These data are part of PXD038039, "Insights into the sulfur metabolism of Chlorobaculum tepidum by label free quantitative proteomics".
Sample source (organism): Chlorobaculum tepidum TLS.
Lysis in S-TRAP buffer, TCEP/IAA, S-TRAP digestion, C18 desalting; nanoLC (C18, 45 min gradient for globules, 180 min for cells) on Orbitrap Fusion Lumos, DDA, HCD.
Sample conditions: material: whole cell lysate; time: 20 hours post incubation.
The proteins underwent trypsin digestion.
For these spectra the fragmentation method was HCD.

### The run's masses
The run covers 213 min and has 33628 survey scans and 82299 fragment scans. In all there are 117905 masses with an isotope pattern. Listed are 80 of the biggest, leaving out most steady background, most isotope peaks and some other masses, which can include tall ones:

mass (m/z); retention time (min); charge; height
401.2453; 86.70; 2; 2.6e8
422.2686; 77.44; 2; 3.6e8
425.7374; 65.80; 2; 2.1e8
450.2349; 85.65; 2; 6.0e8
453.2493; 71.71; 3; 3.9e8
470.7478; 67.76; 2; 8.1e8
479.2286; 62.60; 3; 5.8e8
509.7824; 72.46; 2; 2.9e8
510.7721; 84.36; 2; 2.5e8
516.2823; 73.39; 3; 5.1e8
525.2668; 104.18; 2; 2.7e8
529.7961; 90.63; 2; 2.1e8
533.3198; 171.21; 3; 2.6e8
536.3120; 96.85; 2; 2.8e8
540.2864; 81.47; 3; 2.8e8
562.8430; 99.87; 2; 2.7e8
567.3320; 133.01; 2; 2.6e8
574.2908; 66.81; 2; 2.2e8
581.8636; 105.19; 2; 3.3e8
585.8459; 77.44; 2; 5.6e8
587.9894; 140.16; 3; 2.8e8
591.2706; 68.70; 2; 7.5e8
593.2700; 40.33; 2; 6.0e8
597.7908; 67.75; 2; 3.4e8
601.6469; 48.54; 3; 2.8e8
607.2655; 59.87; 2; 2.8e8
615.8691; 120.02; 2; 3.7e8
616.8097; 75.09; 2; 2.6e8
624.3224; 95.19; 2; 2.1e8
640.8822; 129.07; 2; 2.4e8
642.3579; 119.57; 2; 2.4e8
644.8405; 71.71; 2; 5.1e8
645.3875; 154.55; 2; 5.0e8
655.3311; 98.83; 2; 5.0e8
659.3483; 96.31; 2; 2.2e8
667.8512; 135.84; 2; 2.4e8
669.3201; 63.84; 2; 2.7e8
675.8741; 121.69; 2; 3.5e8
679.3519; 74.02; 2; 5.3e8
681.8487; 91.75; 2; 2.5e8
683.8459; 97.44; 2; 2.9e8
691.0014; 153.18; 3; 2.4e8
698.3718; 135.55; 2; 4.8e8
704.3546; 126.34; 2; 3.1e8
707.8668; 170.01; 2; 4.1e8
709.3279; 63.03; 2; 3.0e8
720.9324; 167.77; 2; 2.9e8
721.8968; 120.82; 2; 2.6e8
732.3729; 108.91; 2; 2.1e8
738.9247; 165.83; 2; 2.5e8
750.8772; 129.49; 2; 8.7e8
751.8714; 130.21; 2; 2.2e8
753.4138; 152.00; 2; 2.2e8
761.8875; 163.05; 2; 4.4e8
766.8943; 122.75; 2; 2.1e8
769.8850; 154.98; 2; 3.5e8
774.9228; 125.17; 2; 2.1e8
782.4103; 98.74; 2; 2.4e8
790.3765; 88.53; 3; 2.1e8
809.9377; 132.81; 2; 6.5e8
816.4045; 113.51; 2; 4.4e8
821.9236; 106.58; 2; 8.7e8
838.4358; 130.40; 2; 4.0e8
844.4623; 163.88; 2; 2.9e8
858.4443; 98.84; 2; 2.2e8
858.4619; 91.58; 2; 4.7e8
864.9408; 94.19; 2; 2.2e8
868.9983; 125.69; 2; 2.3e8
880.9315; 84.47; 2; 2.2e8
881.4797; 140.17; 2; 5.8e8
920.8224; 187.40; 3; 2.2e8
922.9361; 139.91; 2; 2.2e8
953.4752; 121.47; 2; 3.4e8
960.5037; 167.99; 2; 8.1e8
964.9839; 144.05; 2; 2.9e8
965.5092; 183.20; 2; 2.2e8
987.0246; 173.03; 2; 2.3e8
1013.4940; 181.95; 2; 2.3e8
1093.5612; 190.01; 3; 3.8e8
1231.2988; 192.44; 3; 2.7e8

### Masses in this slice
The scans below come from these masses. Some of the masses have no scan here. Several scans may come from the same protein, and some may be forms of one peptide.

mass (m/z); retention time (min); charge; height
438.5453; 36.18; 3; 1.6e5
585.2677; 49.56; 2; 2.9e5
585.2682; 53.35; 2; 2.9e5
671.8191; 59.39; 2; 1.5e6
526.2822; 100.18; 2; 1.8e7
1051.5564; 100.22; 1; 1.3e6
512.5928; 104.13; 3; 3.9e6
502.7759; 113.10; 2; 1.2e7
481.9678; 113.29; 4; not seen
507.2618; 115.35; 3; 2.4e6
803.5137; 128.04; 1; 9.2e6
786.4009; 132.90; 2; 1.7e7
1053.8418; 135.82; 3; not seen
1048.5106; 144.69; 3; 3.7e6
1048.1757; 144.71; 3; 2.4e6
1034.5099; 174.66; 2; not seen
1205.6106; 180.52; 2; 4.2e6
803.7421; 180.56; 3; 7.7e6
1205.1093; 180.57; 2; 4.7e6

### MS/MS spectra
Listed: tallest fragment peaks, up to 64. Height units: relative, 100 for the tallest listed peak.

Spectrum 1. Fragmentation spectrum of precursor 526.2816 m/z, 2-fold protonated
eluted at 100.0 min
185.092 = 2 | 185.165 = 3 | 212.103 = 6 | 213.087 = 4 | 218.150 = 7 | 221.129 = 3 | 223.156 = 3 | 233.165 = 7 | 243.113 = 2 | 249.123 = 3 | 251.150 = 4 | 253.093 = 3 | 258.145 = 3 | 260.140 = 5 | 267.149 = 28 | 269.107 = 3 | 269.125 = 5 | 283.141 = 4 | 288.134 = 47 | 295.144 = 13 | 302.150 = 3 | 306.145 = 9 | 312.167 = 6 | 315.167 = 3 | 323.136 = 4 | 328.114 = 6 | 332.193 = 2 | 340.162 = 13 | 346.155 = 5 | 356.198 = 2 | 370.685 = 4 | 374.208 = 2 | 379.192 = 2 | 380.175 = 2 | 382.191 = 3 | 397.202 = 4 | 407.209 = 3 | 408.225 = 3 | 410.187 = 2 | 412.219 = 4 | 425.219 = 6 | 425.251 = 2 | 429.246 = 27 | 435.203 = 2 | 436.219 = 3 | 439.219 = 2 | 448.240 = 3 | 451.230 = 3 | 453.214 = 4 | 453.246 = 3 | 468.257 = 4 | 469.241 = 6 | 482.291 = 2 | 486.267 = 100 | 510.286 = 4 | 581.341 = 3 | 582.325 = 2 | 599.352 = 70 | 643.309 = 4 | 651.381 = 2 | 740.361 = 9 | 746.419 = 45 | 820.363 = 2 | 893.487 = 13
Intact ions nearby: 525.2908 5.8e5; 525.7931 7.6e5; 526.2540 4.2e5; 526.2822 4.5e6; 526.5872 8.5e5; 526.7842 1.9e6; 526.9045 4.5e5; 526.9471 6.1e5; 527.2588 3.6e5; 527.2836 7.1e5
Peak labels:
y2+ +AK: 218.150
y3+ +N: 332.193
y4+ +P: 429.246
y5+ +G: 486.267
y6+ +I: 599.352
y7+ +F: 746.419
y8+ +F: 893.487
b3+ +GTF: 306.145
b4+ +F: 453.214
y3-NH3+: 315.167
y4-NH3+: 412.219
y5-NH3+: 469.241
y6-NH3+: 582.325
b3-H2O+: 288.134
b4-H2O+: 435.203
a4+: 425.219
internal PN: 212.103
internal TF-CO: 221.129
internal TF: 249.123
internal FF-CO: 267.149
internal GPN: 269.125
internal PNA: 283.141
internal FF: 295.144
internal GPNA: 340.162
Match: GTFFIGPNAK [99%]
Protein: Large ribosomal subunit assembly factor BipA (typA, Q8KCJ5)

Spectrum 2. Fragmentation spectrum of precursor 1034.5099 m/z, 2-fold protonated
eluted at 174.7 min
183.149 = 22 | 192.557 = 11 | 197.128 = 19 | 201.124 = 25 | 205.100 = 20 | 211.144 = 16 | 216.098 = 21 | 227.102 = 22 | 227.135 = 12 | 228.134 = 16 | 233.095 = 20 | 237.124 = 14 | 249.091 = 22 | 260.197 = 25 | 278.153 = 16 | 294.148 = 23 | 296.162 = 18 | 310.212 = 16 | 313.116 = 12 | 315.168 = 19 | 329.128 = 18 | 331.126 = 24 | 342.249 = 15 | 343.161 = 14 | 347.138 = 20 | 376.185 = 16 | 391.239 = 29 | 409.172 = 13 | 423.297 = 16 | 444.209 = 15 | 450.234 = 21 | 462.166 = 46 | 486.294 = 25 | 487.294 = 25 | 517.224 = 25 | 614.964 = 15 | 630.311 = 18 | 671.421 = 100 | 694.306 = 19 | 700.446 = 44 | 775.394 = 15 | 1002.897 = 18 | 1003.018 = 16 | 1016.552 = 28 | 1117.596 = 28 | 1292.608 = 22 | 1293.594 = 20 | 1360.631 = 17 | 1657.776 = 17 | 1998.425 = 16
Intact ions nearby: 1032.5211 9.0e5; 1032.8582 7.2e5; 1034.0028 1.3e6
Peak labels:
y2+ +MK: 278.153
y3+ +L: 391.239
y6+ +PLV: 700.446
y10+: 1117.596
b2+ +MT: 233.095
b3+ +N: 347.138
b4+ +D: 462.166
b3-H2O+: 329.128
a2+: 205.100
internal PLV: 310.212
internal TND-H2O: 313.116
internal TND: 331.126
internal NDI: 343.161
internal DIF: 376.185
internal PLVL: 423.297
internal TNDI: 444.209
Match: MTNDIFDISDNTPLVLMK picked at isotope +1 [90%]
Protein: Cysteine synthase/cystathionine beta-synthase family protein (CT1921, Q8KB68)

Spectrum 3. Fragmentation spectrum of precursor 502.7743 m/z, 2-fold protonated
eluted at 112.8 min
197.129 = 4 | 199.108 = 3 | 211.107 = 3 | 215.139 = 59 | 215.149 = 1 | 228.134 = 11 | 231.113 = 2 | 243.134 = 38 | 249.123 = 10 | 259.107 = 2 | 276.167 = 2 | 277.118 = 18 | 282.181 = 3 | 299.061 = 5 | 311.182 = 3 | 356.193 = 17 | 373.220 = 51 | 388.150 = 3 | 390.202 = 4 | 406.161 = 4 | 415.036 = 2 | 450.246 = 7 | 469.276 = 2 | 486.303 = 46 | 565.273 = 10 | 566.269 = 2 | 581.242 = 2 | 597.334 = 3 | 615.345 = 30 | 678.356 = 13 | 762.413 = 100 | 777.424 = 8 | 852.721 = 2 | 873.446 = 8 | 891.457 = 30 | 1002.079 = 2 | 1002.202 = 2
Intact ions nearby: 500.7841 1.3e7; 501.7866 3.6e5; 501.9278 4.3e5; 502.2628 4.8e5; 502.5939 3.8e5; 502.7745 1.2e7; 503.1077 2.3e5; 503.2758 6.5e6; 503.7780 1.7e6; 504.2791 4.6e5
Peak labels:
y2+ +TR: 276.167
y3+ +P: 373.220
y4+ +I: 486.303
y5+ +E: 615.345
y6+ +F: 762.413
y7+ +E: 891.457
b2+ +LE: 243.134
b3+ +F: 390.202
y3-NH3+: 356.193
y4-NH3+: 469.276
y5-H2O+: 597.334
y7-H2O+: 873.446
a2+: 215.139
internal PT: 199.108
internal EF-CO: 249.123
internal EF-H2O: 259.107
internal EF: 277.118
internal EFE-H2O: 388.150
internal EFE: 406.161
Match: LEFEIPTR [99%]
Protein: Large ribosomal subunit assembly factor BipA (typA, Q8KCJ5)
Apparently also in the isolation window: LNVLDFQR [z=2] - b2+ 228.134, y3+ 450.246, y4+ 565.273, y5+ 678.356, y6+ 777.424

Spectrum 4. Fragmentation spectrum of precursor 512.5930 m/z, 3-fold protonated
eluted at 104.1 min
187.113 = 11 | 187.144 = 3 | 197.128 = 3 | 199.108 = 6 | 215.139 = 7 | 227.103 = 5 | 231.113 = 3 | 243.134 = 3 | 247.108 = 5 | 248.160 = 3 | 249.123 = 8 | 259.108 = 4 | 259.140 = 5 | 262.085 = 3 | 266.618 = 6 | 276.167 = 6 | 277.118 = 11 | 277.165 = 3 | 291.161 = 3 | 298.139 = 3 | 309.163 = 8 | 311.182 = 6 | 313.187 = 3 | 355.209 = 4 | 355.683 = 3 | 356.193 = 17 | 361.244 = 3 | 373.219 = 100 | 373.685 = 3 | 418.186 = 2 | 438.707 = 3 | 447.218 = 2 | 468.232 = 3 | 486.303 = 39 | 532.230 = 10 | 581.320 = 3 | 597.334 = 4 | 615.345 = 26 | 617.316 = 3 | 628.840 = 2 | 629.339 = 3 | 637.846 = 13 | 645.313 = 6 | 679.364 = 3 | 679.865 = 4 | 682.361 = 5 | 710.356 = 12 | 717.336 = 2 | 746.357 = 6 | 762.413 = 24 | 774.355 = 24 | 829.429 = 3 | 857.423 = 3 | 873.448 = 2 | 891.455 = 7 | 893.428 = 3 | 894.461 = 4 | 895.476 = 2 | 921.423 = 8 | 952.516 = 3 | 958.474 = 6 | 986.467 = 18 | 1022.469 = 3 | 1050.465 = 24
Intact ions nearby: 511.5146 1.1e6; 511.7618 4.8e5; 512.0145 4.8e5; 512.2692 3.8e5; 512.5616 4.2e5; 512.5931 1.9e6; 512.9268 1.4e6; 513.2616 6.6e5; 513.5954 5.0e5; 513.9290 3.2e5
Relative to scan 3, this peptide measures about 531.22 Da heavier. Recurring here: scan 3's y2+, y3+, y4+, y5+, y6+ and y7+. Moved by the same mass: that scan's b2+ to 774.355 (b7+ here), b3+ to 921.423 (b8+ here).
Peak labels:
y2+ +TR: 276.167
y3+ +P: 373.219
y3++: 187.113
y4+ +I: 486.303
y5+ +E: 615.345
y6+ +F: 762.413
y7+ +E: 891.455
y10++ +NRL: 637.846
b3+ +GGM[+15.9949]: 262.085
b5+ +NR: 532.230
b5++: 266.618
b6+ +L: 645.313
b7+ +E: 774.355
b8+ +F: 921.423
b9+ +E: 1050.465
y2-NH3+: 259.140
y3-H2O+: 355.209
y3-NH3+: 356.193
y5-H2O+: 597.334
y7-H2O+: 873.448
y10-H2O++: 628.840
y10-NH3++: 629.339
b5-CH4SO+: 468.232
b7-CH4SO+: 710.356
b8-CH4SO+: 857.423
b9-CH4SO+: 986.467
a6+: 617.316
a7+: 746.357
a8+: 893.428
a9+: 1022.469
internal PT: 199.108
internal LE-CO: 215.139
internal LE: 243.134
internal EF-CO: 249.123
internal EF-H2O: 259.108
internal EF: 277.118
internal M[+15.9949]NR: 418.186
Match: GGM[+15.9949]NRLEFEIPTR [99%]
Protein: Large ribosomal subunit assembly factor BipA (typA, Q8KCJ5)

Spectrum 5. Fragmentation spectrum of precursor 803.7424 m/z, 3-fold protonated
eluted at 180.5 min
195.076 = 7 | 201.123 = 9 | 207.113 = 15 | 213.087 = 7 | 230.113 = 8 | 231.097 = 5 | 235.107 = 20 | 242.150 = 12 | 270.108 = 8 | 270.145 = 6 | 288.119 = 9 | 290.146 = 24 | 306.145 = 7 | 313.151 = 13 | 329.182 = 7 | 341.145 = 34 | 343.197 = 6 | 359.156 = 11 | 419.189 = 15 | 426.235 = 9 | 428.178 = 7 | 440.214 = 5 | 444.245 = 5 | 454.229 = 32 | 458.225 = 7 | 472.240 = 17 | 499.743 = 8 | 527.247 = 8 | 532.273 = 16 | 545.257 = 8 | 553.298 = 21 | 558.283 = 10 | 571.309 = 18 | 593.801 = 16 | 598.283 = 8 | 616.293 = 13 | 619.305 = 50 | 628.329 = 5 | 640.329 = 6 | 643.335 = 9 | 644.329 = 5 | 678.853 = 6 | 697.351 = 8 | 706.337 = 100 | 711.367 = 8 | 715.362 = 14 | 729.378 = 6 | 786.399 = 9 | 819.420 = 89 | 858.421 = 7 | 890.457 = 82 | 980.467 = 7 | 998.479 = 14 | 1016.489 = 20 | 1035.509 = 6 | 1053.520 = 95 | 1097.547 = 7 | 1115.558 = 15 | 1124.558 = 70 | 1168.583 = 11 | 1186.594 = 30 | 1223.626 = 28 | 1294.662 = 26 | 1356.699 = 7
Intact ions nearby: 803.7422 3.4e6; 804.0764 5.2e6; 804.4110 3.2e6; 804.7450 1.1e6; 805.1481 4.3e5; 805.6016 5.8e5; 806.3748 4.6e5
Peak labels:
y2+ +DR: 290.146
y3+ +E: 419.189
y4+ +L: 532.273
y5+ +S: 619.305
y6+ +S: 706.337
y7+ +I: 819.420
y8+ +A: 890.457
y9+ +Y: 1053.520
y10+ +A: 1124.558
y11+ +V: 1223.626
y12+ +A: 1294.662
b2+ +ET: 231.097
b3+ +G: 288.119
b4+ +A: 359.156
b5+ +L: 472.240
b6+ +V: 571.309
b8+ +SA: 729.378
b9+ +E: 858.421
b11+ +TG: 1016.489
b12+ +V: 1115.558
b13+ +A: 1186.594
b15+ +VA: 1356.699
y9-H2O+: 1035.509
b2-H2O+: 213.087
b3-H2O+: 270.108
b4-H2O+: 341.145
b5-H2O+: 454.229
b6-H2O+: 553.298
b7-H2O+: 640.329
b8-H2O+: 711.367
b11-H2O+: 998.479
b12-H2O+: 1097.547
b13-H2O+: 1168.583
a5+: 444.245
internal IS: 201.123
internal AY-CO: 207.113
internal TGA: 230.113
internal AY: 235.107
internal GAL: 242.150
internal AYA: 306.145
internal TGVA: 329.182
internal TGAL: 343.197
Match: ETGALVSAETGVAVAYAISSLEDR [99%]
Protein: Large ribosomal subunit assembly factor BipA (typA, Q8KCJ5)

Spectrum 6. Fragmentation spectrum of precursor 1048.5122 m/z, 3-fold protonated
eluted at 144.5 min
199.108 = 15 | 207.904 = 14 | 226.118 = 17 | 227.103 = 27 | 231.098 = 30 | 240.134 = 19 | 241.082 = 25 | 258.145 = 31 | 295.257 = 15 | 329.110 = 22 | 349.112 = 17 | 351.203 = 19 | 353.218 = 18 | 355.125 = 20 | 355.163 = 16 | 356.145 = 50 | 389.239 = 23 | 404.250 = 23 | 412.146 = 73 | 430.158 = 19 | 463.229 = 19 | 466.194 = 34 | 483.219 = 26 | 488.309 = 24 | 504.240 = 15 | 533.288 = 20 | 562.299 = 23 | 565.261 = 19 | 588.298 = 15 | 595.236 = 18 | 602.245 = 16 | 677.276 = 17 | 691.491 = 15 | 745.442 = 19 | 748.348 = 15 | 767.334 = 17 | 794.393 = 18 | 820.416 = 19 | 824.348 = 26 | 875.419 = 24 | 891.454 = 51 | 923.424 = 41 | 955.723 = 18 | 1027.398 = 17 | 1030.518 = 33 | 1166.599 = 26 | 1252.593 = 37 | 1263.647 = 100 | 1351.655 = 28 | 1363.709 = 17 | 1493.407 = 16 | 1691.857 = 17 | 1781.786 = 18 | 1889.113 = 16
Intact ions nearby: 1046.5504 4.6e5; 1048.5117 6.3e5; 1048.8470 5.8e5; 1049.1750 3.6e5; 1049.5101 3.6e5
Peak labels:
y3+ +IEK: 389.239
y4+ +V: 488.309
y7+ +TGV: 745.442
y10+ +EEY: 1166.599
y11+ +P: 1263.647
y15+: 1691.857
b4+: 430.158
y2-H2O+: 258.145
b2-H2O+: 241.082
b3-H2O+: 355.125
b4-H2O+: 412.146
a2+: 231.098
internal PEE: 356.145
internal PVEH: 463.229
internal PVEHV: 562.299
internal PEEYTG: 677.276
Match: EENGVTMEPVEHVTIDVPEEYTGVVIEK picked at isotope +1 [90%]
Protein: Large ribosomal subunit assembly factor BipA (typA, Q8KCJ5)

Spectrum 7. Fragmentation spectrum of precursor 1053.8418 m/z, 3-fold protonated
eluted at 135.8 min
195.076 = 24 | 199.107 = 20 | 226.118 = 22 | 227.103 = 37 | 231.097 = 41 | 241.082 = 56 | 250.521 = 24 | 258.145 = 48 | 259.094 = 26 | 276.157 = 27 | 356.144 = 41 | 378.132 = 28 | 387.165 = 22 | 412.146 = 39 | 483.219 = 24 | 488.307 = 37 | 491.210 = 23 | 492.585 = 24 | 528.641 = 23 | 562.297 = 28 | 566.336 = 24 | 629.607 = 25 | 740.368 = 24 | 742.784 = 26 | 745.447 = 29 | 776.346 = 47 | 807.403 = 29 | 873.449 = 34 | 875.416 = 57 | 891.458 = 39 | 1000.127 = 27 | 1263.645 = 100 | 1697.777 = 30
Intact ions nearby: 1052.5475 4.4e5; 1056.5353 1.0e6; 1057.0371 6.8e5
Peak labels:
y2+ +EK: 276.157
y4+ +VI: 488.307
y7+ +TGV: 745.447
y11+: 1263.645
b2+ +EE: 259.094
y2-H2O+: 258.145
b2-H2O+: 241.082
b4-H2O+: 412.146
b14-NH3++: 776.346
a2+: 231.097
internal EP-CO: 199.107
internal EP: 227.103
internal PEE: 356.144
internal TM[+15.9949]E: 378.132
internal PVEHV: 562.297
Match: EENGVTM[+15.9949]EPVEHVTIDVPEEYTGVVIEK picked at isotope +1 [60%]
Protein: Large ribosomal subunit assembly factor BipA (typA, Q8KCJ5), if the peptide is right

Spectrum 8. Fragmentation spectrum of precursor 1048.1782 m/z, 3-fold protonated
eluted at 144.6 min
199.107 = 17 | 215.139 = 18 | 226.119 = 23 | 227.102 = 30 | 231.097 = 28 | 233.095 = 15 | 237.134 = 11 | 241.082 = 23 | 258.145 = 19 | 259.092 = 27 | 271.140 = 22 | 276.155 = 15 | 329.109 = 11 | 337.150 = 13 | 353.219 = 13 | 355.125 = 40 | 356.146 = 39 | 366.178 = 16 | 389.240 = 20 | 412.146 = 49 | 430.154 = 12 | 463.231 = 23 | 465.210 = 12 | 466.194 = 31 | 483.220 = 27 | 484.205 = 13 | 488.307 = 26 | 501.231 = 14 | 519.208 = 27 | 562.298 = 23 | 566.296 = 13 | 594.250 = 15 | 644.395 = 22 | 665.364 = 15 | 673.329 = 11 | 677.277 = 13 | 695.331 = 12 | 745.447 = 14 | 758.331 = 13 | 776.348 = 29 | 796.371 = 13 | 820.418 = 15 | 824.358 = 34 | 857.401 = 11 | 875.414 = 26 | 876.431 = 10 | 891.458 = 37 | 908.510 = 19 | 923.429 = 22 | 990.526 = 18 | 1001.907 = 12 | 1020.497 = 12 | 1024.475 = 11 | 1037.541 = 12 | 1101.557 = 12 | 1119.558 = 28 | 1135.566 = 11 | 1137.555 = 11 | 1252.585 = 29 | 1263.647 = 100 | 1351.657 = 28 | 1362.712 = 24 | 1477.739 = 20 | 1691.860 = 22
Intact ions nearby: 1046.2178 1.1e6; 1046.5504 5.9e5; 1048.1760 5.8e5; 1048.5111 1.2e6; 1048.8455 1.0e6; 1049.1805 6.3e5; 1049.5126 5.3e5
Peak labels:
y2+ +EK: 276.155
y3+ +I: 389.240
y4+ +V: 488.307
y6+ +GV: 644.395
y7+ +T: 745.447
y8+ +Y: 908.510
y9+ +E: 1037.541
y11+ +PE: 1263.647
y12+ +V: 1362.712
y13+ +D: 1477.739
y15+ +TI: 1691.860
b2+ +EE: 259.092
b4+ +NG: 430.154
y2-H2O+: 258.145
y18-NH3++: 1020.497
b2-H2O+: 241.082
b3-H2O+: 355.125
b4-H2O+: 412.146
a2+: 231.097
internal NGV: 271.140
internal PEE: 356.146
internal VEH: 366.178
internal PVEH: 463.231
internal PEEY: 519.208
internal PVEHV: 562.298
internal PEEYTG: 677.277
Match: EENGVTMEPVEHVTIDVPEEYTGVVIEK [90%]
Protein: Large ribosomal subunit assembly factor BipA (typA, Q8KCJ5)

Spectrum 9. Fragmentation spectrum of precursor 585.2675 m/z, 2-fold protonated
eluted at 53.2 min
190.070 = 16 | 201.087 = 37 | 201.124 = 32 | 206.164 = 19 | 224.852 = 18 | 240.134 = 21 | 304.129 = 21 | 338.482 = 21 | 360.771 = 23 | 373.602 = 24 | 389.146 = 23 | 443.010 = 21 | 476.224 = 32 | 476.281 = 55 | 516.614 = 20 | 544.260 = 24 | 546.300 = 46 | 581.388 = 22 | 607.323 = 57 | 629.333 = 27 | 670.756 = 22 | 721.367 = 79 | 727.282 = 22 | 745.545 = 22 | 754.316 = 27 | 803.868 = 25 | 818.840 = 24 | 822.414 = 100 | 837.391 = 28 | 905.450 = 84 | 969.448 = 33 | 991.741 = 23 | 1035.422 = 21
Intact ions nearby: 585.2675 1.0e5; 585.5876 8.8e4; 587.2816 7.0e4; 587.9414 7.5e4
Peak labels:
y4+: 476.281
y5+ +M: 607.323
y6+ +N: 721.367
y7+ +T: 822.414
y8+ +M[+15.9949]: 969.448
b2+ +AE: 201.087
y8-CH4SO+: 905.450
y8-H2O++: 476.224
Match: AEM[+15.9949]TNMSTLR [99%]
Protein: Large ribosomal subunit assembly factor BipA (typA, Q8KCJ5)

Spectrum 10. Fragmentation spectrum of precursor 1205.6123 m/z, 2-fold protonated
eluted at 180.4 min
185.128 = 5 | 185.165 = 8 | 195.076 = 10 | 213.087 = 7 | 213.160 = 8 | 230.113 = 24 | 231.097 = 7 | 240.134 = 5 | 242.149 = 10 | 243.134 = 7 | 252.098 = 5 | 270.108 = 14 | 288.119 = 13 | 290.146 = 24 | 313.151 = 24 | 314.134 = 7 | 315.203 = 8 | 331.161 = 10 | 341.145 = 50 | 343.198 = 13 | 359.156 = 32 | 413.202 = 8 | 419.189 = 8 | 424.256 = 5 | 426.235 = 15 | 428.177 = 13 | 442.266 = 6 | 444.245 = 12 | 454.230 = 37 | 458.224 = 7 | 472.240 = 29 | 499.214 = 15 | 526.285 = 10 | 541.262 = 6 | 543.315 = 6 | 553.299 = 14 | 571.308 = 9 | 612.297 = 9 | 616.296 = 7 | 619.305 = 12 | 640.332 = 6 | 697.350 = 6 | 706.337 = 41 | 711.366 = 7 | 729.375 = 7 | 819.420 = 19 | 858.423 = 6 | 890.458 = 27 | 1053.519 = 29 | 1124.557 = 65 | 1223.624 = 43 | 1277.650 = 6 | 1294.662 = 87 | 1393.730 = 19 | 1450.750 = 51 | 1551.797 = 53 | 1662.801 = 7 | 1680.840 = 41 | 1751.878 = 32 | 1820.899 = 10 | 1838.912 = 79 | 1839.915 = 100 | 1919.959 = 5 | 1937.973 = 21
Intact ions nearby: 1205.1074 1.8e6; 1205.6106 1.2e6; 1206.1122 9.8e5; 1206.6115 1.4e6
Peak labels:
y2+ +DR: 290.146
y3+ +E: 419.189
y5+ +SL: 619.305
y6+ +S: 706.337
y7+ +I: 819.420
y8+ +A: 890.458
y9+ +Y: 1053.519
y10+ +A: 1124.557
y11+ +V: 1223.624
y12+ +A: 1294.662
y13+ +V: 1393.730
y14+ +G: 1450.750
y15+ +T: 1551.797
y16+ +E: 1680.840
y17+ +A: 1751.878
y18+ +S: 1838.912
y19+ +V: 1937.973
b2+ +ET: 231.097
b3+ +G: 288.119
b4+ +A: 359.156
b5+ +L: 472.240
b6+ +V: 571.308
b8+ +SA: 729.375
b9+ +E: 858.423
y18-H2O+: 1820.899
y19-H2O+: 1919.959
b2-H2O+: 213.087
b3-H2O+: 270.108
b4-H2O+: 341.145
b5-H2O+: 454.230
b6-H2O+: 553.299
b7-H2O+: 640.332
b8-H2O+: 711.366
a4+: 331.161
a5+: 444.245
a6+: 543.315
internal AL: 185.128
internal LV-CO: 185.165
internal LV: 213.160
internal TGA: 230.113
internal GAL: 242.149
internal LE: 243.134
internal TGAL: 343.198
y18+ isotope: 1839.915
Match: ETGALVSAETGVAVAYAISSLEDR picked at isotope +1 [99%]
Protein: Large ribosomal subunit assembly factor BipA (typA, Q8KCJ5)

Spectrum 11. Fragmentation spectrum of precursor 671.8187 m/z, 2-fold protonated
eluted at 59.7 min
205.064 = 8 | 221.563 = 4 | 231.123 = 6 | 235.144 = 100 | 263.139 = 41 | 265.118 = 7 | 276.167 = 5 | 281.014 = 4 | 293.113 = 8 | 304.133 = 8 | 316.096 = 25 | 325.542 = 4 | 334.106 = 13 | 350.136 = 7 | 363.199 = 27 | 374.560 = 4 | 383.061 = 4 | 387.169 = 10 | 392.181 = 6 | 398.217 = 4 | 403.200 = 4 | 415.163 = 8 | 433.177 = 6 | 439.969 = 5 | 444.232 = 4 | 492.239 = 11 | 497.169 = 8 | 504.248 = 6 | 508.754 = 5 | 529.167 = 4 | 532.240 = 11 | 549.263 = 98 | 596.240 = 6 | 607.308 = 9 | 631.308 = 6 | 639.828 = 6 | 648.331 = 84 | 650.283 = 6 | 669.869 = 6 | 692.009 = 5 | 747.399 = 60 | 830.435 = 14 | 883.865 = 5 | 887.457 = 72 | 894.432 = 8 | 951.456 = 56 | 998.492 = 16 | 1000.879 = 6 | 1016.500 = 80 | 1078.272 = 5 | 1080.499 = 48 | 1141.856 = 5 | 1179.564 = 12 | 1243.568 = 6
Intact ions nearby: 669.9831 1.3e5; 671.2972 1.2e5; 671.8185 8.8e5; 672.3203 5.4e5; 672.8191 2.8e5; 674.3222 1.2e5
Peak labels:
y2+ +TR: 276.167
y3+ +S: 363.199
y4+ +E: 492.239
y5+ +G: 549.263
y6+ +V: 648.331
y7+ +V: 747.399
y8+ +M[+15.9949]: 894.432
y9+ +G: 951.456
y10+ +E: 1080.499
y11+ +Y: 1243.568
b2+ +VY: 263.139
b3+ +E: 392.181
b5+ +GM[+15.9949]: 596.240
y5-NH3+: 532.240
y6-NH3+: 631.308
y8-CH4SO+: 830.435
y9-CH4SO+: 887.457
y10-CH4SO+: 1016.500
y11-CH4SO+: 1179.564
a2+: 235.144
internal GM[+15.9949]: 205.064
internal YE-CO: 265.118
internal YE: 293.113
internal GM[+15.9949]V: 304.133
internal EGM[+15.9949]-H2O: 316.096
internal EGM[+15.9949]: 334.106
internal YEG: 350.136
internal GM[+15.9949]VV: 403.200
internal EGM[+15.9949]V: 433.177
internal YEGM[+15.9949]: 497.169
Match: VYEGM[+15.9949]VVGESTR [99%]
Protein: Large ribosomal subunit assembly factor BipA (typA, Q8KCJ5)

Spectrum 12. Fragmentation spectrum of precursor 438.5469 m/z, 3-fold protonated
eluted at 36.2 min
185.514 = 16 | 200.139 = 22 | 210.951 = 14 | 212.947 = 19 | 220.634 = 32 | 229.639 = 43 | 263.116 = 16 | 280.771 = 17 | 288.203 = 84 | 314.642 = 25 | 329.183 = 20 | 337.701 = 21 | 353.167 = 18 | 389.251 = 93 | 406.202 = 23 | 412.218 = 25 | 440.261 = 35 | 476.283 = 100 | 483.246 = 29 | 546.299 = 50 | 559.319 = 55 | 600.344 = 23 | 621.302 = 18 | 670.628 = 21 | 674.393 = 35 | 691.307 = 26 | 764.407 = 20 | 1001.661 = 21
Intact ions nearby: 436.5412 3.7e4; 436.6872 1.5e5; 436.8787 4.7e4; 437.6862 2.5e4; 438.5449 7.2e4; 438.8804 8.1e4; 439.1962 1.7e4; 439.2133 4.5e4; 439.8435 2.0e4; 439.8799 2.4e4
Peak labels:
y2+ +LR: 288.203
y3+ +T: 389.251
y4+ +S: 476.283
b2+ +KA: 200.139
b3+ +E: 329.183
b6+ +M[+15.9949]TN: 691.307
y4-H2O++: 229.639
y5-CH4SO+: 559.319
b4-CH4SO+: 412.218
Match: KAEM[+15.9949]TNM[+15.9949]STLR [90%]
Protein: Large ribosomal subunit assembly factor BipA (typA, Q8KCJ5)

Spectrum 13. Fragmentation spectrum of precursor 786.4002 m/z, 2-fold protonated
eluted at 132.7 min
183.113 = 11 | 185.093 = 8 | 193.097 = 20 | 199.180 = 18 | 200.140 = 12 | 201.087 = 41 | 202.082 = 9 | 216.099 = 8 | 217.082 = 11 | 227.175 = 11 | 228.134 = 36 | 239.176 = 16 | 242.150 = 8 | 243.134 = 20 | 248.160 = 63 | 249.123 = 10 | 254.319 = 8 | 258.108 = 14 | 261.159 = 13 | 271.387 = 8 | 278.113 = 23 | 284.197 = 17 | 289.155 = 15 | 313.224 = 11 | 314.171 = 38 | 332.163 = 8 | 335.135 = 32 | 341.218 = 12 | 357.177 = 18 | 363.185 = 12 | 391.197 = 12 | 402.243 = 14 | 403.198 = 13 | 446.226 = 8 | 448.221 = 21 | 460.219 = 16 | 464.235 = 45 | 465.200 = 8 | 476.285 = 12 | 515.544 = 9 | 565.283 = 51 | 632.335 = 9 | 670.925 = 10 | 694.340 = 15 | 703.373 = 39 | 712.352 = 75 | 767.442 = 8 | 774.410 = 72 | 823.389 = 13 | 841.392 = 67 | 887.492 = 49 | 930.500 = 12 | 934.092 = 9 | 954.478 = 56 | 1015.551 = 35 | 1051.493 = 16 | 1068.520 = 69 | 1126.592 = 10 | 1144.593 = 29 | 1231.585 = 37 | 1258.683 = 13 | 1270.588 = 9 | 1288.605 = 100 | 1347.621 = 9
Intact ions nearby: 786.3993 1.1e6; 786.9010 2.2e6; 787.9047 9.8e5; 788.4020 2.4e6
Peak labels:
y2+ +TK: 248.160
y3+ +D: 363.185
y4+ +T: 464.235
y5+ +T: 565.283
y6+ +F: 712.352
y7+ +E: 841.392
y8+ +L: 954.478
y9+ +N: 1068.520
y10+ +Y: 1231.585
y11+ +G: 1288.605
b3+ +GLI: 284.197
b4+ +G: 341.218
y4-H2O+: 446.226
y6-H2O+: 694.340
y7-H2O+: 823.389
y9-NH3+: 1051.493
y11-H2O+: 1270.588
a4+: 313.224
internal LI-CO: 199.180
internal NL-CO: 200.140
internal TD: 217.082
internal LI: 227.175
internal NL: 228.134
internal LE: 243.134
internal FT: 249.123
internal YN: 278.113
internal GYN: 335.135
internal NLE: 357.177
internal YNL: 391.197
internal IGYN: 448.221
internal FTTD: 465.200
Match: GLIGYNLEFTTDTK [99%]
Protein: Large ribosomal subunit assembly factor BipA (typA, Q8KCJ5)

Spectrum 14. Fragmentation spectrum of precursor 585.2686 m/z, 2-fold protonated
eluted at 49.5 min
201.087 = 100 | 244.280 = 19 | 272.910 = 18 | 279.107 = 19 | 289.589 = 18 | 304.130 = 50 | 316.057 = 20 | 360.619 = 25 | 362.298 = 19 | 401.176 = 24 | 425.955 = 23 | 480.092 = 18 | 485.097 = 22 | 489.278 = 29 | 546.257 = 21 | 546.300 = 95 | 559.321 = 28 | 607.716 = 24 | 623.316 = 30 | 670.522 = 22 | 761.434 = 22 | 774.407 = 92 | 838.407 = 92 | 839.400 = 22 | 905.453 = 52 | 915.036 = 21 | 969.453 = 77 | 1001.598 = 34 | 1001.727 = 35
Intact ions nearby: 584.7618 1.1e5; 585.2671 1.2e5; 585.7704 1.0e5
Peak labels:
y5+: 623.316
y7+ +TN: 838.407
y8+ +M: 969.453
b2+ +AE: 201.087
y5-CH4SO+: 559.321
y7-CH4SO+: 774.407
y8-CH4SO+: 905.453
a3+: 304.130
Match: AEMTNM[+15.9949]STLR [90%]
Protein: Large ribosomal subunit assembly factor BipA (typA, Q8KCJ5)

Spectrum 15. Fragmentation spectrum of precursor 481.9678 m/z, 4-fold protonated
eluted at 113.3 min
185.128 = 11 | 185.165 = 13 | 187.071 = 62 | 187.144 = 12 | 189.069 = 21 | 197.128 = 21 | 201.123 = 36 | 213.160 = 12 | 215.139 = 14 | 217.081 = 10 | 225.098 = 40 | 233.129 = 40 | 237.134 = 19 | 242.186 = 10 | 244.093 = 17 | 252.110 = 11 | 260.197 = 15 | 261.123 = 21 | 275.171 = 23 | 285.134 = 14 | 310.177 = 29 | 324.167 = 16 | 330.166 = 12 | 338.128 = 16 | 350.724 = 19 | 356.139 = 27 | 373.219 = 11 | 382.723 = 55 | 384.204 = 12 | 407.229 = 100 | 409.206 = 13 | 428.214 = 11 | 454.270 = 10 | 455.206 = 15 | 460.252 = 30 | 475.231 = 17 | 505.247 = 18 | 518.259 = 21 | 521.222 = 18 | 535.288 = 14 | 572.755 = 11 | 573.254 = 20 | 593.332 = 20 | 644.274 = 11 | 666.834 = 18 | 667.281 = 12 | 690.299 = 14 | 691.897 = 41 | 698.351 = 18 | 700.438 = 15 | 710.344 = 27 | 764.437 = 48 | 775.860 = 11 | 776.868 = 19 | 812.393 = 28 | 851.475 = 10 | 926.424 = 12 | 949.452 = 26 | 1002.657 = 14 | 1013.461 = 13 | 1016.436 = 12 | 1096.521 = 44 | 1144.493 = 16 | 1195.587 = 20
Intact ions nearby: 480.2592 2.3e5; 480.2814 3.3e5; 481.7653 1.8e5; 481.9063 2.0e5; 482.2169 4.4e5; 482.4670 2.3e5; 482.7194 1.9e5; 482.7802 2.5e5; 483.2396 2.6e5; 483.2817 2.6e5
Peak labels:
y2+ +YK: 310.177
y3+ +P: 407.229
y4+ +Q: 535.288
y5+ +Y: 698.351
y6+ +N: 812.393
y7+ +H: 949.452
y7++: 475.231
y8+ +F: 1096.521
y9+ +V: 1195.587
y10++ +H: 666.834
y11++ +S: 710.344
y12++ +M: 775.860
b2+ +GE: 187.071
b3+ +G: 244.093
y4-NH3+: 518.259
internal SHV: 324.167
internal MSH-H2O: 338.128
internal MSH: 356.139
internal HVF: 384.204
internal MSHV: 455.206
Match: GEGMMSHVFHNYQPYK [99%]
Protein: Large ribosomal subunit assembly factor BipA (typA, Q8KCJ5)

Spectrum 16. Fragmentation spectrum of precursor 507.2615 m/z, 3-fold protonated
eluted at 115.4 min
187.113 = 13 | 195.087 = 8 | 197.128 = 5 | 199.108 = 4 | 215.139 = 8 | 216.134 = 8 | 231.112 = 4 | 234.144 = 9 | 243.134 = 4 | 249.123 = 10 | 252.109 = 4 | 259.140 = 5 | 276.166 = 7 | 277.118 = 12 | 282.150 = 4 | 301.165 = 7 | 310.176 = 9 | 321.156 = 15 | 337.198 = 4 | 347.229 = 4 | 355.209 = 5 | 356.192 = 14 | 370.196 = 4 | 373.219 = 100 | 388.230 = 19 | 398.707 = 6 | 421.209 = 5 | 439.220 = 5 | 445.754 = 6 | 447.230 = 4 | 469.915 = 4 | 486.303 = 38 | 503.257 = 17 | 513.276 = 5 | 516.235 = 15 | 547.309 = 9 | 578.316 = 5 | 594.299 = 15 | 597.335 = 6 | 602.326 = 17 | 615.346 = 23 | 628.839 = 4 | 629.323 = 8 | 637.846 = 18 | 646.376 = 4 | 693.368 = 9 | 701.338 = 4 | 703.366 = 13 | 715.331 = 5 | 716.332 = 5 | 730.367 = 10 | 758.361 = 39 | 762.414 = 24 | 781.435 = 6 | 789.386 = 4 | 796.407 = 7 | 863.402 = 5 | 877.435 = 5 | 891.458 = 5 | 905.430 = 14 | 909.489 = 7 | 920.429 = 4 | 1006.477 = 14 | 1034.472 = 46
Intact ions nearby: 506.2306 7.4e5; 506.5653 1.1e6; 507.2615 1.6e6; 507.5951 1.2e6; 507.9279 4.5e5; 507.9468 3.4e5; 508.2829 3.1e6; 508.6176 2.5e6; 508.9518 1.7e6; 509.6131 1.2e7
Against scan 4, the neutral mass is about 15.99 Da lighter. Shared peaks include scan 4's y2+, y3+, y3++, y4+, y5+, y6+, y7+ and y10++. Moved by the same mass: scan 4's b5+ to 516.235, b6+ to 629.323, b7+ to 758.361, b8+ to 905.430, b9+ to 1034.472.
Peak labels:
y2+ +TR: 276.166
y3+ +P: 373.219
y3++: 187.113
y4+ +I: 486.303
y5+ +E: 615.346
y6+ +F: 762.414
y7+ +E: 891.458
y10++ +NRL: 637.846
y11++ +M: 703.366
b5+: 516.235
b6+ +L: 629.323
b7+ +E: 758.361
b8+ +F: 905.430
b9+ +E: 1034.472
y2-NH3+: 259.140
y3-H2O+: 355.209
y3-NH3+: 356.192
y5-H2O+: 597.335
y10-H2O++: 628.839
a7+: 730.367
a8+: 877.435
a9+: 1006.477
internal PT: 199.108
internal LE-CO: 215.139
internal LE: 243.134
internal EF-CO: 249.123
internal EF: 277.118
internal NRLE: 513.276
Match: GGMNRLEFEIPTR [99%]
Protein: Large ribosomal subunit assembly factor BipA (typA, Q8KCJ5)

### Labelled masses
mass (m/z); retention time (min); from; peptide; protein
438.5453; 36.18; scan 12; KAEM[+15.9949]TNM[+15.9949]STLR; typA
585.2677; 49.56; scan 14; AEMTNM[+15.9949]STLR; typA
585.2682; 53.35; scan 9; AEM[+15.9949]TNMSTLR; typA
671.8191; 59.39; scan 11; VYEGM[+15.9949]VVGESTR; typA
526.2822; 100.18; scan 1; GTFFIGPNAK; typA
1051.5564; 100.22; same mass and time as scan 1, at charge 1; GTFFIGPNAK; typA
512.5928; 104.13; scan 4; GGM[+15.9949]NRLEFEIPTR; typA
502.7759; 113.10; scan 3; LEFEIPTR; typA
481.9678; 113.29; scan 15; GEGMMSHVFHNYQPYK; typA
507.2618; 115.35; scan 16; GGMNRLEFEIPTR; typA
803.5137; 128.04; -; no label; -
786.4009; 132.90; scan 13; GLIGYNLEFTTDTK; typA
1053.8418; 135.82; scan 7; EENGVTM[+15.9949]EPVEHVTIDVPEEYTGVVIEK picked at isotope +1 (uncertain); typA, if the peptide is right
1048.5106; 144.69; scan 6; EENGVTMEPVEHVTIDVPEEYTGVVIEK picked at isotope +1; typA
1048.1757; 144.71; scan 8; EENGVTMEPVEHVTIDVPEEYTGVVIEK; typA
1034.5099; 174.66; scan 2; MTNDIFDISDNTPLVLMK picked at isotope +1; Cysteine synthase/cystathionine beta-synthase family protein (Q8KB68)
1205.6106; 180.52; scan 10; ETGALVSAETGVAVAYAISSLEDR picked at isotope +1; typA
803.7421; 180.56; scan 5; ETGALVSAETGVAVAYAISSLEDR; typA
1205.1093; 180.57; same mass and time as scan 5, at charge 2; ETGALVSAETGVAVAYAISSLEDR; typA

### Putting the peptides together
- Scans 1, 3, 4, 5, 6, 8, 9, 10, 11, 12, 13, 14, 15 and 16: 10 peptides of Large ribosomal subunit assembly factor BipA (typA, Q8KCJ5). These scans cover residues 393-420, 425-478 and 485-530 of its 609 residues. Scan 7 may belong here too.